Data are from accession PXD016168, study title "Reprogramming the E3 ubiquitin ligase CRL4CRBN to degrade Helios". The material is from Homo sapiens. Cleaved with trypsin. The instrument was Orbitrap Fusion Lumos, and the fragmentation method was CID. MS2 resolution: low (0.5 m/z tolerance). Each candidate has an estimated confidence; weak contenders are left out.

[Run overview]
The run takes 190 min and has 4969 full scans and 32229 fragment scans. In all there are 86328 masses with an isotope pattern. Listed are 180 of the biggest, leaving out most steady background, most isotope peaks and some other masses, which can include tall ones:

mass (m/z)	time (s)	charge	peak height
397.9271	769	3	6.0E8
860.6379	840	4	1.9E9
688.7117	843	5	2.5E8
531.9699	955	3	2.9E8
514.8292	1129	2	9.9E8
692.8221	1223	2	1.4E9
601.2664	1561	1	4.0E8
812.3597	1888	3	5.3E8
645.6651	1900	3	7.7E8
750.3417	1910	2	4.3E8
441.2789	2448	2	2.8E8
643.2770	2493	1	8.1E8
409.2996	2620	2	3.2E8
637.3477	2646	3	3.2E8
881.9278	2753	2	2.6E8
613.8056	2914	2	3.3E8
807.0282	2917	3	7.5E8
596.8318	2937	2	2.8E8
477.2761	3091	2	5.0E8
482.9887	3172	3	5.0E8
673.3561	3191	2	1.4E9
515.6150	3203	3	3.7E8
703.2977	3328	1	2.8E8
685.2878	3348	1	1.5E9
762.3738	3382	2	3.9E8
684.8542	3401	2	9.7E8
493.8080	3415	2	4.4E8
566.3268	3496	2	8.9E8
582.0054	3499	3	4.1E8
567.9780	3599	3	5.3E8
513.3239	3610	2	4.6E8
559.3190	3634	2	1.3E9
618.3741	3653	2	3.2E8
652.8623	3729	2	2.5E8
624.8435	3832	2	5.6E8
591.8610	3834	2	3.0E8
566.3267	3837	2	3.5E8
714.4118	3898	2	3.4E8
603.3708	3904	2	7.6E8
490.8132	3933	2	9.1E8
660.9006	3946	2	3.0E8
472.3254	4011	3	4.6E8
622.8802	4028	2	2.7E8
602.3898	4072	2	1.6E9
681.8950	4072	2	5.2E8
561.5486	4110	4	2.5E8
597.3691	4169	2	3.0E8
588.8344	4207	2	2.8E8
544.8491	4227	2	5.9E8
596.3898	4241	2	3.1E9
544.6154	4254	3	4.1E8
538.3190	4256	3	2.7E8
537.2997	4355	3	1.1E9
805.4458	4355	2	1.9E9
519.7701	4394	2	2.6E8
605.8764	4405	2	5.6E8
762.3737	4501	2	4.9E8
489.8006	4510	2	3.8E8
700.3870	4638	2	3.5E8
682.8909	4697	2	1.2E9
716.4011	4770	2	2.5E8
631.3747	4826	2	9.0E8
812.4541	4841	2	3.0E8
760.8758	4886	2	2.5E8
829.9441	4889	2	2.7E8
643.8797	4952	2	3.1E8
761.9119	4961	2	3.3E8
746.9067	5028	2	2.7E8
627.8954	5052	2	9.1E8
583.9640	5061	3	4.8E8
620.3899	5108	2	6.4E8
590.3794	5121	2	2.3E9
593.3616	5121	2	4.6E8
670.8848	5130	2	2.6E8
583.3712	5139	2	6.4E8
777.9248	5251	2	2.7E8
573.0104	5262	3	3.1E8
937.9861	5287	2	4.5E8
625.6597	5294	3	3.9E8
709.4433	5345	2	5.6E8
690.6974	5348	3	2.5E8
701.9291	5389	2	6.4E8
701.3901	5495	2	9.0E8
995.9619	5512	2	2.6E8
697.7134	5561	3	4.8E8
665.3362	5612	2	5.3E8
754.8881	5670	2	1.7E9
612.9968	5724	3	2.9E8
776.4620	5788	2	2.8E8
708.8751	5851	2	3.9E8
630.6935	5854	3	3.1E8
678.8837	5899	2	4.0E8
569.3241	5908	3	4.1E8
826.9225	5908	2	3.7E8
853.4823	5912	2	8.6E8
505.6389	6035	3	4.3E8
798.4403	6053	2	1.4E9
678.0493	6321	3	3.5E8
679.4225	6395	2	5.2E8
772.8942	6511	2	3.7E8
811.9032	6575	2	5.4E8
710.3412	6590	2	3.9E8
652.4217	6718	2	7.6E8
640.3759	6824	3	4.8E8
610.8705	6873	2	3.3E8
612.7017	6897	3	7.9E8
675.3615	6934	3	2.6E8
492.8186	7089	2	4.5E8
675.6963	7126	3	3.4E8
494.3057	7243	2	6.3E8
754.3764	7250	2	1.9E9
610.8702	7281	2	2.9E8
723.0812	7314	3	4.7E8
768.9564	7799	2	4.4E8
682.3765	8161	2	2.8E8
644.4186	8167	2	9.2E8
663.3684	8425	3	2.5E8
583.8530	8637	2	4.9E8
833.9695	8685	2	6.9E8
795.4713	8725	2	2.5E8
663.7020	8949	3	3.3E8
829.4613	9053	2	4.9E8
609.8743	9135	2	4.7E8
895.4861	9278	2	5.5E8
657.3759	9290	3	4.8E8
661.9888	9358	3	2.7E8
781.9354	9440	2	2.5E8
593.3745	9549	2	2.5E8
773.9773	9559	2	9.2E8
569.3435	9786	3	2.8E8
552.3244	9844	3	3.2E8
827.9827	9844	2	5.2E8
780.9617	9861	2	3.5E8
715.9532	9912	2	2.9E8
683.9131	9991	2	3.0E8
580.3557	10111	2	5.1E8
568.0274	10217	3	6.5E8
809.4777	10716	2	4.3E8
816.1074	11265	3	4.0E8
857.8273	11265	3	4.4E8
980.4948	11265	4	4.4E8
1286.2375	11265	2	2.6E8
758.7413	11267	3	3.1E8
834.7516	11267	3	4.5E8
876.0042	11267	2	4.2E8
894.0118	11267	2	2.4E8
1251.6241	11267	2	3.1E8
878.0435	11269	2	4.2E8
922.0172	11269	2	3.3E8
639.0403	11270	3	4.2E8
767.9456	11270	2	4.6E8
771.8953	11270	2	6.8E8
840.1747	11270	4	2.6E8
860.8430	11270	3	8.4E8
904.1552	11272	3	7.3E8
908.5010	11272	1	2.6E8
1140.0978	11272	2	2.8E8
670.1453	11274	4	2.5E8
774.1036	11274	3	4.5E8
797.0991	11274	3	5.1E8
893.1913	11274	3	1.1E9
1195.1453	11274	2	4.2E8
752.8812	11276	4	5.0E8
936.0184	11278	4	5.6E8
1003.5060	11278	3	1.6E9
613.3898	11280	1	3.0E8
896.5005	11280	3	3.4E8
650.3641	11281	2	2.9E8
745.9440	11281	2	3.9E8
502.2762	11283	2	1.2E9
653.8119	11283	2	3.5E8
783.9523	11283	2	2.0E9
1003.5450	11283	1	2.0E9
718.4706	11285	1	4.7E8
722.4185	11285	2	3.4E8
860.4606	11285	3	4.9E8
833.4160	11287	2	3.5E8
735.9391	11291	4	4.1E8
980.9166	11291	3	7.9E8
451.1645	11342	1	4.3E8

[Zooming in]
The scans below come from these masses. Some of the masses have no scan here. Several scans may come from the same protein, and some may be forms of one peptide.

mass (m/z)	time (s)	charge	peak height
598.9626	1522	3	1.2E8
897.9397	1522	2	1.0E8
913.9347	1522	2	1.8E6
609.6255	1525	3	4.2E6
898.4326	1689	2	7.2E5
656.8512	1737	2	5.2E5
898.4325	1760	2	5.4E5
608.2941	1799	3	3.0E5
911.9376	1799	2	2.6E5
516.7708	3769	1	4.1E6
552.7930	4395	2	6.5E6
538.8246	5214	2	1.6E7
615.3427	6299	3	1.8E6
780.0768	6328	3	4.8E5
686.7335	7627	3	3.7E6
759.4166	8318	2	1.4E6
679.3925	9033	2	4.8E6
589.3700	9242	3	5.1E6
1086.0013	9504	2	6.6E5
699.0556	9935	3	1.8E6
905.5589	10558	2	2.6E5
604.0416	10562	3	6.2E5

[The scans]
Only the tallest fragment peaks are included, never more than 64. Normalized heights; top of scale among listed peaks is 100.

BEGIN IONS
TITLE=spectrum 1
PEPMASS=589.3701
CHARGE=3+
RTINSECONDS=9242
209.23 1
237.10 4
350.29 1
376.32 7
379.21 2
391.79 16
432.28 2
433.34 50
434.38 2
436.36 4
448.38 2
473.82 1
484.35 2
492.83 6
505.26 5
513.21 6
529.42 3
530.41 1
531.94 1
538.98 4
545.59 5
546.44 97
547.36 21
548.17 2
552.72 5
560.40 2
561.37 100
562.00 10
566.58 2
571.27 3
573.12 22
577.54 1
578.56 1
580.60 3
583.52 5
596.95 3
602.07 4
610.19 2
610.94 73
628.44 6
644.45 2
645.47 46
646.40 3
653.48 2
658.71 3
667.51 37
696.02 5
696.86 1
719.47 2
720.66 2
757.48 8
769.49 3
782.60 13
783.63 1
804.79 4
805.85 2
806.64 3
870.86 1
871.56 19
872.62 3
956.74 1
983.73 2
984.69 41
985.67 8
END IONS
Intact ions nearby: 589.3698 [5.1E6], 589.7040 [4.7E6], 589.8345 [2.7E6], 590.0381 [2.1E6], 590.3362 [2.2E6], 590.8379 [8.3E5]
Best candidate: [TMT6plex]-VSLVENIHVLGK[TMT6plex]
Conf.: confident, 99%
Alternatives: none found
Interpreted peaks:
376.32: y1
391.79: y5(2+)
433.34: y2
434.38: y2+i
436.36: b6(2+)
492.83: b7(2+)
505.26: y7(2+)
546.44: y3
547.36: y3+i
561.37: b8(2+)
610.94: b9(2+)
645.47: y4
646.40: y4+i
667.51: b10(2+)
696.02: b11(2+)
719.47: y11(2+)
757.48: b5
782.60: y5
783.63: y5+i
871.56: b6
872.62: b6+i
984.69: b7
985.67: b7+i

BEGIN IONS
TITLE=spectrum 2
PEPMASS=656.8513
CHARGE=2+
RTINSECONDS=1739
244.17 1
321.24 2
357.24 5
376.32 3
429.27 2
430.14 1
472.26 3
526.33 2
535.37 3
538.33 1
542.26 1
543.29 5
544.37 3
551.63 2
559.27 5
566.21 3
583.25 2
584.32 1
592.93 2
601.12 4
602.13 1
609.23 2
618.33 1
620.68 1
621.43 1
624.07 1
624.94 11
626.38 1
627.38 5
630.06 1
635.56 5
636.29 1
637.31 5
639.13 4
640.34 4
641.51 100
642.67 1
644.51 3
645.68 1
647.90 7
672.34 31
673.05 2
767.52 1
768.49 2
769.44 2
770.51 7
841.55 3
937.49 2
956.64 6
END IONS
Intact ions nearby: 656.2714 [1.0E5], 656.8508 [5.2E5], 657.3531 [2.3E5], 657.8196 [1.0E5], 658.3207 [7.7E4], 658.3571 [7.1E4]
Best candidate: NEIDAEPPAK[TMT6plex]
Conf.: confident, 99%
Alternatives: none found
Interpreted peaks:
357.24: b3
376.32: y1
472.26: b4
535.37: y8(2+)
543.29: b5
544.37: y3
641.51: y4
642.67: y4+i
647.90: prec-H2O(2+)
672.34: b6
770.51: y5
841.55: y6
956.64: y7

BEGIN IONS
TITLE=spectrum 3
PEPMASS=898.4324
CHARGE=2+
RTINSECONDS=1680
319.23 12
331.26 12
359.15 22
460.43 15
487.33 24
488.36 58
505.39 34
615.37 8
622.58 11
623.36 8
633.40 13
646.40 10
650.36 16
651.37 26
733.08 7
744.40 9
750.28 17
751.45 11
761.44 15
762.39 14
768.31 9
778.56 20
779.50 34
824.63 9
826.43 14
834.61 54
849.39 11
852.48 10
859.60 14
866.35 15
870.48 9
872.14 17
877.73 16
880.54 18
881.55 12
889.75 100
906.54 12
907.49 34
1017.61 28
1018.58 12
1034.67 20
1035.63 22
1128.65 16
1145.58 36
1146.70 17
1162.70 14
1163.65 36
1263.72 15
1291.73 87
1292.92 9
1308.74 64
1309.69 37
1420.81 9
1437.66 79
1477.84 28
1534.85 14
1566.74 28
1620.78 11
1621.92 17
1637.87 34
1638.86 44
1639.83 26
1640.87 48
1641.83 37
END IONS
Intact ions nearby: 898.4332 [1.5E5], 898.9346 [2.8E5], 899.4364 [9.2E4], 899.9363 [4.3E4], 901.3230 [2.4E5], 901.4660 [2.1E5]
Best candidate: [TMT6plex]-EQ[Deamidated]YQQQQQWGSR
Conf.: tentative, 55%
Alternatives: [TMT6plex]-EQYQ[Deamidated]QQQQWGSR [doubtful, 25%]; [TMT6plex]-EQYQQ[Deamidated]QQQWGSR [doubtful, 15%]
Localization is not certain.
Interpreted peaks for the first candidate:
319.23: y3
331.26: a1
460.43: a2
487.33: y4-H2O
488.36: b2
505.39: y4
615.37: y5-H2O
633.40: y5 or b3-H2O
651.37: b3
744.40: y6-NH3
761.44: y6 or b4-H2O
779.50: b4
889.75: prec-H2O(2+)
907.49: b5
1017.61: y8
1035.63: b6
1128.65: y9-NH3
1145.58: y9
1146.70: y9+i
1163.65: b7
1263.72: a8
1291.73: b8
1292.92: b8+i
1308.74: y10
1309.69: y10+i
1437.66: y11
1477.84: b9
1534.85: b10
1621.92: b11

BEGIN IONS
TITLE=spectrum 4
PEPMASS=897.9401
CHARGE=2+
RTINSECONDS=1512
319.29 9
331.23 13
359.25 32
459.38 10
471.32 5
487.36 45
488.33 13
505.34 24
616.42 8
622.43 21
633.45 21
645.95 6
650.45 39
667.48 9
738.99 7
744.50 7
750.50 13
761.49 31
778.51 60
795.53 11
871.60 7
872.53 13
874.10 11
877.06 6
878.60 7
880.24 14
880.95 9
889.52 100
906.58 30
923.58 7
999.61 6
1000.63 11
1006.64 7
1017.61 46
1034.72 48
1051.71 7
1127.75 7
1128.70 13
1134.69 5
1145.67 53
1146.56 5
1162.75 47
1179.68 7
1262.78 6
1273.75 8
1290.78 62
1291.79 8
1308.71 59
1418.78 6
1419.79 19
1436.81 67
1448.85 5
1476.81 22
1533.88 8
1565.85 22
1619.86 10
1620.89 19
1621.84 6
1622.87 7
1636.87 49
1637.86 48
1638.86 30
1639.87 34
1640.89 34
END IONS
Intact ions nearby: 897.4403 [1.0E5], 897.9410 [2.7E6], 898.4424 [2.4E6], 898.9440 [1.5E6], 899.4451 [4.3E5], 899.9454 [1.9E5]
Best candidate: [TMT6plex]-EQYQQQQQWGSR
Conf.: confident, 99%
Alternatives: none found
Interpreted peaks:
319.29: y3
331.23: a1
359.25: b1
459.38: a2
487.36: b2
505.34: y4
616.42: y5-NH3
622.43: a3
633.45: y5 or b3-NH3
650.45: b3
744.50: y6-NH3
750.50: a4
761.49: y6
778.51: b4
871.60: y7-H2O
872.53: y7-NH3
878.60: a5
889.52: y7
906.58: b5
999.61: y8-H2O
1000.63: y8-NH3
1006.64: a6
1017.61: y8
1034.72: b6
1127.75: y9-H2O
1128.70: y9-NH3
1134.69: a7
1145.67: y9
1146.56: y9+i
1162.75: b7
1262.78: a8
1273.75: b8-NH3
1290.78: b8
1291.79: b8+i
1308.71: y10
1418.78: y11-H2O
1419.79: y11-NH3
1436.81: y11
1448.85: a9
1476.81: b9
1533.88: b10
1620.89: b11
1621.84: b11+i

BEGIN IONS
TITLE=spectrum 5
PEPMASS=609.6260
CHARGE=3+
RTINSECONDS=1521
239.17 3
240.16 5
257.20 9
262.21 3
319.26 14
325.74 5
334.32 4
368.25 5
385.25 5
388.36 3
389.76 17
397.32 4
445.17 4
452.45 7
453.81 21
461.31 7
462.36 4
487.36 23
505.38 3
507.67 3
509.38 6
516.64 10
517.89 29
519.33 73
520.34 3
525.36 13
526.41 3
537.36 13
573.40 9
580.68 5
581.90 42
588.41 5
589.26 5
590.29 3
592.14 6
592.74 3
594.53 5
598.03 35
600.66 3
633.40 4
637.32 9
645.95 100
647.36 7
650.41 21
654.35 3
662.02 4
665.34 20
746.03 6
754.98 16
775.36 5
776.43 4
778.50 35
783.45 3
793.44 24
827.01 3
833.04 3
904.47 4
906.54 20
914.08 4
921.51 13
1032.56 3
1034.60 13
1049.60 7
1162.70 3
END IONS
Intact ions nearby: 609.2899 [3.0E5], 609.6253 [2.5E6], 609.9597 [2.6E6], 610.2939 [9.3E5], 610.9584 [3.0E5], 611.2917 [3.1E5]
Relative to scan 4, the neutral mass is about 31.99 Da heavier. Shared peaks include scan 4's b2, b3, b4, b5, b6, b7 and y3. Shifted by that mass: that scan's y4 to 537.36, y6 to 793.44, y7 to 921.51, y8 to 1049.60.
Best candidate: [TMT6plex]-EQYQQQQQW[Dioxidation]GSR
Conf.: fairly confident, 90%
Alternatives: none found
Interpreted peaks:
262.21: y2
319.26: y3
389.76: b4(2+)
397.32: y6(2+)
453.81: b5(2+)
461.31: y7(2+)
487.36: b2
517.89: b6(2+)
519.33: y4-H2O
525.36: y8(2+)
537.36: y4
581.90: b7(2+)
633.40: b3-NH3
645.95: b8(2+)
647.36: y5-H2O
650.41: b3
665.34: y5
754.98: b9(2+)
778.50: b4
783.45: b10(2+)
793.44: y6
827.01: b11(2+)
904.47: y7-NH3
906.54: b5
921.51: y7
1032.56: y8-NH3
1034.60: b6
1049.60: y8
1162.70: b7

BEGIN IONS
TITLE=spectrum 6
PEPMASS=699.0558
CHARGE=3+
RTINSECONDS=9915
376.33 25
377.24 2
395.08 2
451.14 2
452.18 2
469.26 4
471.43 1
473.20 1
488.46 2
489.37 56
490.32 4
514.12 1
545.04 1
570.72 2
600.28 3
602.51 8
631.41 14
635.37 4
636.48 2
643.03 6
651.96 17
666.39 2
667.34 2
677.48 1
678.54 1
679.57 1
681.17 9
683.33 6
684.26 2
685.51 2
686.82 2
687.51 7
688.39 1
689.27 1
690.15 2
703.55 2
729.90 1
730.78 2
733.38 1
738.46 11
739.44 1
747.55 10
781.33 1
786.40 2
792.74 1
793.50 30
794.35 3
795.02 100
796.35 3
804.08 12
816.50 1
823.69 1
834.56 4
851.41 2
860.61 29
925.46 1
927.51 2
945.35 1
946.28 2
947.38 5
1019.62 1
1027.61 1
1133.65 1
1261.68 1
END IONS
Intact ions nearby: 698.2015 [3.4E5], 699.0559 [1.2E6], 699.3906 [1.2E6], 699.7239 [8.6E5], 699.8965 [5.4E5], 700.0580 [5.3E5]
Best candidate: [TMT6plex]-STFEVPENQMTILK[TMT6plex]
Conf.: confident, 99%
Alternatives: none found
Interpreted peaks:
376.33: y1
377.24: y1+i
489.37: y2
490.32: y2+i
602.51: y3
631.41: b9(2+)
643.03: y9-H2O(2+)
651.96: y9(2+)
738.46: b11-H2O(2+)
747.55: b11(2+)
793.50: b5
794.35: b5+i
795.02: b12-H2O(2+)
804.08: b12(2+)
834.56: y5
851.41: b13-H2O(2+)
860.61: b13(2+)
1133.65: b8
1261.68: b9

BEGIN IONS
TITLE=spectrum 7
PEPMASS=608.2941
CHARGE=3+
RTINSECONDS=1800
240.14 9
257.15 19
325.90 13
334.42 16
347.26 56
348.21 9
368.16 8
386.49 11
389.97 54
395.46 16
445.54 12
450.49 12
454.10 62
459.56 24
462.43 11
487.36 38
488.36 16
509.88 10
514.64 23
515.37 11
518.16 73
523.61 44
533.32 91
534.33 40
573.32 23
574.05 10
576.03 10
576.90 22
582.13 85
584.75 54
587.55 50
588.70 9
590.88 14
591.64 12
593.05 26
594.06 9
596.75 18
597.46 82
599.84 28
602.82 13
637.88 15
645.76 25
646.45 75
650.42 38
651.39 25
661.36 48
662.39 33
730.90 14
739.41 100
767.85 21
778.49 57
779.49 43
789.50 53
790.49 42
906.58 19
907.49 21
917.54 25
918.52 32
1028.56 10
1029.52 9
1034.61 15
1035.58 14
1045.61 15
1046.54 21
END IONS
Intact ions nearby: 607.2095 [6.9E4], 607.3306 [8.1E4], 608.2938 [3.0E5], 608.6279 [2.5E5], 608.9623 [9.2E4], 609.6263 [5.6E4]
Compared with scan 4, the neutral mass is about 27.99 Da heavier. Shared peaks include scan 4's b2, b3, b4, b5 and b6. Moved by the same mass: scan 4's y3 to 347.26, y4 to 533.32, y6 to 789.50, y7 to 917.54, y8 to 1045.61.
Best candidate: [TMT6plex]-EQYQQQQQWGS[Formyl]R
Conf.: fairly confident, 85%
Alternatives: other [doubtful, 15%]
Interpreted peaks:
347.26: y3
395.46: y6(2+)
459.56: y7(2+)
487.36: b2
488.36: b2+i
518.16: b6(2+)
523.61: y8(2+)
533.32: y4
534.33: y4+i
582.13: b7(2+)
587.55: y9(2+)
650.42: b3
661.36: y5
778.49: b4
789.50: y6
906.58: b5
917.54: y7
1028.56: y8-NH3
1034.61: b6
1045.61: y8

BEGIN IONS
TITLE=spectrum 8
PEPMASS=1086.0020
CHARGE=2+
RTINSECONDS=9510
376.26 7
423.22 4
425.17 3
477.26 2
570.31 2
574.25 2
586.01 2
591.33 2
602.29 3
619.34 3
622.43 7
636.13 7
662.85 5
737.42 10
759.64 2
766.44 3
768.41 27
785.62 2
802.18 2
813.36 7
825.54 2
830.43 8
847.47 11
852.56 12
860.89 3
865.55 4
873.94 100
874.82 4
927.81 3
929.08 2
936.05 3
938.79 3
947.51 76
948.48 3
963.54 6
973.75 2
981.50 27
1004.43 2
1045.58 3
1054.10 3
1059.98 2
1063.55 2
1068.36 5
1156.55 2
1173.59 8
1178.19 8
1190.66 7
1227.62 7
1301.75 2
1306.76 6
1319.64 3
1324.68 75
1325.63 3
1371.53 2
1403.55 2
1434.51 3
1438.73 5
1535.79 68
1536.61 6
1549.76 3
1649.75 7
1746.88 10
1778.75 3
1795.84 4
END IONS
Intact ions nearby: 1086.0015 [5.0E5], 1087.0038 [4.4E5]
Best candidate: YNFPNPNPFVEDDMDK[TMT6plex]
Conf.: confident, 99%
Alternatives: none found
Interpreted peaks:
376.26: y1
425.17: b3
619.34: b5-NH3
622.43: y3
662.85: y9(2+)
737.42: y4
768.41: y11(2+)
825.54: y12(2+)
830.43: b7-NH3
847.47: b7
852.56: y5
873.94: y13(2+)
947.51: y14(2+)
963.54: y6-H2O
981.50: y6
1173.59: b10-NH3
1190.66: b10
1227.62: y8
1301.75: b11-H2O
1306.76: y9-H2O
1319.64: b11
1324.68: y9
1325.63: y9+i
1438.73: y10
1535.79: y11
1536.61: y11+i
1549.76: b13
1649.75: y12
1746.88: y13
1778.75: b15-NH3
1795.84: b15

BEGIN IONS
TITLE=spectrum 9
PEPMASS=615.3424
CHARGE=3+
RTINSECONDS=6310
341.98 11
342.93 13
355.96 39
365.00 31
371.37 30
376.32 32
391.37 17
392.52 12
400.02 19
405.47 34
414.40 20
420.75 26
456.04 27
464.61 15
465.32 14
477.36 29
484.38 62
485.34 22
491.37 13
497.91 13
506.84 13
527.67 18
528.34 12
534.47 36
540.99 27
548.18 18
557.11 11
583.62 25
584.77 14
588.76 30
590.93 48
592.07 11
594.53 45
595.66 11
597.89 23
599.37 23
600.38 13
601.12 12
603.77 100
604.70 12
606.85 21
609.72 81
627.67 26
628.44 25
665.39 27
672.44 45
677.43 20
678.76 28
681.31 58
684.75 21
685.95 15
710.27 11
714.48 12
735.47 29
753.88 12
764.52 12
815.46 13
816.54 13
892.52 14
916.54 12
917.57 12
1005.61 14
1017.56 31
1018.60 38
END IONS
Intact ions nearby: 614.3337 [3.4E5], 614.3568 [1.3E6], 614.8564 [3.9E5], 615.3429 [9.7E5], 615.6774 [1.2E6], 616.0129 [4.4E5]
Best candidate: [TMT6plex]-IFHTVTTTDDPVIR
Conf.: confident, 99%
Alternatives: none found
Interpreted peaks:
365.00: b4(2+)
414.40: b5(2+)
484.38: y4
485.34: y4+i
599.37: y5
681.31: b10(2+)
714.48: y6
815.46: y7
916.54: y8
1017.56: y9

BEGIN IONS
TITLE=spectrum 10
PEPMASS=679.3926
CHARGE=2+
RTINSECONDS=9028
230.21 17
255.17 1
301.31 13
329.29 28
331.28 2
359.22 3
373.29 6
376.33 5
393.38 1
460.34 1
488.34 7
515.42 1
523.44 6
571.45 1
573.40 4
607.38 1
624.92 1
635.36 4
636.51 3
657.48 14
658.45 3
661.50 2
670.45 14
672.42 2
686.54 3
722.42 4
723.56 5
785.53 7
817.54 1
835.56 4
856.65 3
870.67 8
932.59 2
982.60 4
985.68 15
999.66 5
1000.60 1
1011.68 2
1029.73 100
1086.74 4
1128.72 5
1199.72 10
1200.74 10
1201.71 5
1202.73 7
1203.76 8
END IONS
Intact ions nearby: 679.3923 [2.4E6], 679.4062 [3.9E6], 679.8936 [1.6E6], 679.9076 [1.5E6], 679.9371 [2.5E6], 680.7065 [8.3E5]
Best candidate: [TMT6plex]-EEFSLFK[TMT6plex]
Conf.: confident, 99%
Alternatives: none found
Interpreted peaks:
331.28: a1
359.22: b1
376.33: y1
460.34: a2
488.34: b2
523.44: y2
607.38: a3
635.36: b3
636.51: y3
670.45: prec-H2O(2+)
722.42: b4
723.56: y4
817.54: b5-H2O
835.56: b5
870.67: y5
999.66: y6
1000.60: y6+i

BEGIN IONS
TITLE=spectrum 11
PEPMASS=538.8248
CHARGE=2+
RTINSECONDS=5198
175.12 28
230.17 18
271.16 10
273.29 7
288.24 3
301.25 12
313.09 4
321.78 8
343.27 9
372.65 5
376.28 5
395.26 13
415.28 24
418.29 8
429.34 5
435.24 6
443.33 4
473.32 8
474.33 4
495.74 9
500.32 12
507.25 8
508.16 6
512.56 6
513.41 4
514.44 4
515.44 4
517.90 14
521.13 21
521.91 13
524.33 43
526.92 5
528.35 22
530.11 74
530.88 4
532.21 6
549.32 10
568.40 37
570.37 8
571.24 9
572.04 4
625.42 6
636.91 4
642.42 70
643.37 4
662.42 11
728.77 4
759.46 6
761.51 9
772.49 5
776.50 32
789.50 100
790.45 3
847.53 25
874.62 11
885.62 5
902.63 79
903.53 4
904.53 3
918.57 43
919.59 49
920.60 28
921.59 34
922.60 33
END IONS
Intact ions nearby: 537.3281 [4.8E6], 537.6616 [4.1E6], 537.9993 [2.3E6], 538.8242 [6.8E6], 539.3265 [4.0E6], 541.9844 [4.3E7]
Best candidate: [TMT6plex]-ANINFLR
Conf.: confident, 99%
Alternatives: none found
Interpreted peaks:
175.12: y1
271.16: y2-NH3
273.29: a1
288.24: y2
301.25: b1
415.28: b2
418.29: y3-NH3
435.24: y3
500.32: a3
528.35: b3
530.11: prec-H2O(2+)
549.32: y4
625.42: b4-NH3
642.42: b4
643.37: b4+i
662.42: y5
759.46: y6-NH3
761.51: a5
772.49: b5-NH3
776.50: y6
789.50: b5
790.45: b5+i
874.62: a6
885.62: b6-NH3
902.63: b6
903.53: b6+i

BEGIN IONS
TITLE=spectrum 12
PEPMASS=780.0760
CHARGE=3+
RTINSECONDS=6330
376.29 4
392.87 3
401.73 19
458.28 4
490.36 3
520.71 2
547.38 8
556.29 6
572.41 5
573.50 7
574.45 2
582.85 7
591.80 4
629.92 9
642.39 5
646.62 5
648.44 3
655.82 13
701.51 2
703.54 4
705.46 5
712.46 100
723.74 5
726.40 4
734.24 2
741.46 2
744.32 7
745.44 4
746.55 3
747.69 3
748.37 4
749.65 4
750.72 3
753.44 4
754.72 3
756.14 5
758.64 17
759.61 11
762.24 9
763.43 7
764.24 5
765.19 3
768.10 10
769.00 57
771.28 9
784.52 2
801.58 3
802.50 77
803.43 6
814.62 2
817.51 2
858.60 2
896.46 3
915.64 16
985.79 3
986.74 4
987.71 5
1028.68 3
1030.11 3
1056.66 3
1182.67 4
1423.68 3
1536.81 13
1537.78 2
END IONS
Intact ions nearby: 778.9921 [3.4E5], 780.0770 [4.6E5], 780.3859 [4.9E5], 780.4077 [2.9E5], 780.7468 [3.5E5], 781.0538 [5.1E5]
Best candidate: [TMT6plex]-DC[Carbamidomethyl]TSGPYTAQIIPGTGNK[TMT6plex]
Conf.: confident, 99%
Alternatives: none found
Interpreted peaks:
376.29: y1
401.73: y6(2+)
458.28: y7(2+)
490.36: y2
547.38: y3
582.85: b9-H2O(2+)
591.80: b9(2+)
648.44: y4
655.82: b10(2+)
705.46: y5
712.46: b11(2+)
769.00: b12(2+)
784.52: y6-H2O
802.50: y6
803.43: y6+i
817.51: b13(2+)
896.46: b15(2+)
915.64: y7
1028.68: y8
1182.67: b9
1423.68: b11
1536.81: b12
1537.78: b12+i

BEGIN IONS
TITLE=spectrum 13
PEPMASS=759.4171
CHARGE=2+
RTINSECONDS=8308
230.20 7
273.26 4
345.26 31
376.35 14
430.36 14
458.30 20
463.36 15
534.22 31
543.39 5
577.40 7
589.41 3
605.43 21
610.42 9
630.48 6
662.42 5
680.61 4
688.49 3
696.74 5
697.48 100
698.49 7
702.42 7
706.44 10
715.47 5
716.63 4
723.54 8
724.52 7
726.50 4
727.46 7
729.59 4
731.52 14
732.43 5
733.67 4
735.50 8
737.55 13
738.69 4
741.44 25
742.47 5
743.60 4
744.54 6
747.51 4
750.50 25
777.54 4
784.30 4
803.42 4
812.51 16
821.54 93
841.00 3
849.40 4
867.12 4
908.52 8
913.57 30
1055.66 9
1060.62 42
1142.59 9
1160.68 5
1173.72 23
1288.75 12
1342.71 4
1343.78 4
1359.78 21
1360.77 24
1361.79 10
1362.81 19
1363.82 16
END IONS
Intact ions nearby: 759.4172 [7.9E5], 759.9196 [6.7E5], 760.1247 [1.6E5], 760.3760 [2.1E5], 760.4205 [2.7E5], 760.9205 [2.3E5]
Best candidate: [TMT6plex]-DIFTDSFSK[TMT6plex]
Conf.: confident, 99%
Alternatives: none found
Interpreted peaks:
345.26: b1
376.35: y1
430.36: a2
458.30: b2
463.36: y2
577.40: a3
605.43: b3
610.42: y3
688.49: b4-H2O
697.48: y4
698.49: y4+i
706.44: b4
750.50: prec-H2O(2+)
803.42: b5-H2O
812.51: y5
821.54: b5
908.52: b6
913.57: y6
1055.66: b7
1060.62: y7
1142.59: b8
1173.72: y8

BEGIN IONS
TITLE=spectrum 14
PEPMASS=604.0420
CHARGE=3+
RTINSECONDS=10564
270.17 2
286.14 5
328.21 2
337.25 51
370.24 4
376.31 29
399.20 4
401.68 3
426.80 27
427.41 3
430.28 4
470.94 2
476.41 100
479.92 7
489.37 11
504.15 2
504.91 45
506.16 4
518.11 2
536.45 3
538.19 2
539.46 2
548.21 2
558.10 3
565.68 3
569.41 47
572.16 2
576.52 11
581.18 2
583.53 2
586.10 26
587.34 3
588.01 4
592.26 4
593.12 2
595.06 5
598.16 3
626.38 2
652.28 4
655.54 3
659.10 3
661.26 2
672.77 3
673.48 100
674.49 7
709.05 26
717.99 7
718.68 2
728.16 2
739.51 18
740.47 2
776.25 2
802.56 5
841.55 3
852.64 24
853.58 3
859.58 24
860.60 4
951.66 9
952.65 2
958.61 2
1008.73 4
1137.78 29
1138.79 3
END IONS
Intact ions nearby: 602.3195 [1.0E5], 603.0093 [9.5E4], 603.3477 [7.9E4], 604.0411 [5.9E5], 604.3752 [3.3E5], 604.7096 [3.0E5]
Best candidate: [TMT6plex]-GEPLILVGEPSIK[TMT6plex]
Conf.: confident, 99%
Alternatives: none found
Interpreted peaks:
337.25: y4(2+)
376.31: y1
426.80: b6(2+)
430.28: y6(2+)
476.41: b7(2+)
479.92: y7(2+)
489.37: y2
504.91: b8(2+)
536.45: y8(2+)
569.41: b9(2+)
576.52: y3
626.38: b4
655.54: y4-H2O
673.48: y4
674.49: y4+i
709.05: b12-H2O(2+)
717.99: b12(2+)
739.51: b5
740.47: b5+i
802.56: y5
841.55: y6-H2O
852.64: b6
853.58: b6+i
859.58: y6
860.60: y6+i
951.66: b7
952.65: b7+i
958.61: y7
1008.73: b8
1137.78: b9
1138.79: b9+i

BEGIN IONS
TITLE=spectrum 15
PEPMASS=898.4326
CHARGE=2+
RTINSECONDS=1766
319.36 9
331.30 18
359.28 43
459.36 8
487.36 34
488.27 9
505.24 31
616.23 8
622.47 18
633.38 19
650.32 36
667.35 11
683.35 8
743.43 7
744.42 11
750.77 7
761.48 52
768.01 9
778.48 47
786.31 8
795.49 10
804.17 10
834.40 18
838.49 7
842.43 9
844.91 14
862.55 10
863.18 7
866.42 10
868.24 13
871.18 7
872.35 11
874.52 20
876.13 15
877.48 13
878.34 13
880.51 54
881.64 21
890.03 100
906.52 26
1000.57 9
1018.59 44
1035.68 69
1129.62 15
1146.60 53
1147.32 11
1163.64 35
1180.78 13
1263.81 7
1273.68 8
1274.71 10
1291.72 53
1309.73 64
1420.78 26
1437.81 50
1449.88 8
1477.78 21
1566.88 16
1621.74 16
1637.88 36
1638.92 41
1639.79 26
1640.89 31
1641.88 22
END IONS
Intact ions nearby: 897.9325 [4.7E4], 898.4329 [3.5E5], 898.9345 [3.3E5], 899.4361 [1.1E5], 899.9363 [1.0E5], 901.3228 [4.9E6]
Against scan 4, the neutral mass is about 0.98 Da heavier. Recurring here: scan 4's b1, b2, b3, b4, b5, y3, y4 and y6.
Best candidate: [TMT6plex]-EQYQQQ[Deamidated]QQWGSR
Conf.: confident, 98%
Alternatives: none found
Interpreted peaks:
319.36: y3
331.30: a1
359.28: b1
459.36: a2
487.36: b2
505.24: y4
616.23: y5-NH3
622.47: a3
633.38: y5 or b3-NH3
650.32: b3
743.43: y6-H2O
744.42: y6-NH3
761.48: y6
778.48: b4
906.52: b5
1000.57: y8-H2O
1018.59: y8
1035.68: b6
1129.62: y9-NH3
1146.60: y9
1163.64: b7
1263.81: a8
1273.68: b8-H2O
1274.71: b8-NH3
1291.72: b8
1309.73: y10
1420.78: y11-NH3
1437.81: y11
1449.88: a9
1477.78: b9
1621.74: b11

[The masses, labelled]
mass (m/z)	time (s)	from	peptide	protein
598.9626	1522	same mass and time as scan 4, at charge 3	[TMT6plex]-EQYQQQQQWGSR	HNRNPD
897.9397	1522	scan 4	[TMT6plex]-EQYQQQQQWGSR	HNRNPD
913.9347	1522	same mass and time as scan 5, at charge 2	[TMT6plex]-EQYQQQQQW[Dioxidation]GSR	HNRNPD
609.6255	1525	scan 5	[TMT6plex]-EQYQQQQQW[Dioxidation]GSR	HNRNPD
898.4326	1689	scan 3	[TMT6plex]-EQ[Deamidated]YQQQQQWGSR (site uncertain)	HNRNPD
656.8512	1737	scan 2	NEIDAEPPAK[TMT6plex]	BRIX1
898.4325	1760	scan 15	[TMT6plex]-EQYQQQ[Deamidated]QQWGSR	HNRNPD
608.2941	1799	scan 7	[TMT6plex]-EQYQQQQQWGS[Formyl]R	HNRNPD
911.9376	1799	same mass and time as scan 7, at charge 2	[TMT6plex]-EQYQQQQQWGS[Formyl]R	HNRNPD
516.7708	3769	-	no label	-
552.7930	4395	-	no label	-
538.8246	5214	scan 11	[TMT6plex]-ANINFLR	POLR3A
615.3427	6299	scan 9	[TMT6plex]-IFHTVTTTDDPVIR	EIF3D
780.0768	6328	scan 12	[TMT6plex]-DC[Carbamidomethyl]TSGPYTAQIIPGTGNK[TMT6plex]	BRCA2
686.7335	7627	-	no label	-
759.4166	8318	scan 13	[TMT6plex]-DIFTDSFSK[TMT6plex]	BRCA2
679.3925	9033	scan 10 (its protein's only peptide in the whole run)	[TMT6plex]-EEFSLFK[TMT6plex]	CNNM3 (rests on one peptide)
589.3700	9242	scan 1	[TMT6plex]-VSLVENIHVLGK[TMT6plex]	BRCA2
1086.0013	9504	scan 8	YNFPNPNPFVEDDMDK[TMT6plex]	EIF3D
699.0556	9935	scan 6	[TMT6plex]-STFEVPENQMTILK[TMT6plex]	BRCA2
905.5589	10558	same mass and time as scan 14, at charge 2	[TMT6plex]-GEPLILVGEPSIK[TMT6plex]	BRCA2
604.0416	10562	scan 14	[TMT6plex]-GEPLILVGEPSIK[TMT6plex]	BRCA2

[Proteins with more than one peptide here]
- Scans 1, 6, 12, 13 and 14: 5 peptides of Breast cancer type 2 susceptibility protein (BRCA2, P51587). These scans cover residues 1140-1153, 1864-1872, 2171-2182, 2274-2286 and 3197-3214 of its 3418 residues.
- Scans 8 and 9: 2 peptides of Eukaryotic translation initiation factor 3 subunit D (EIF3D, O15371). These scans cover residues 223-236 and 335-350 of its 548 residues.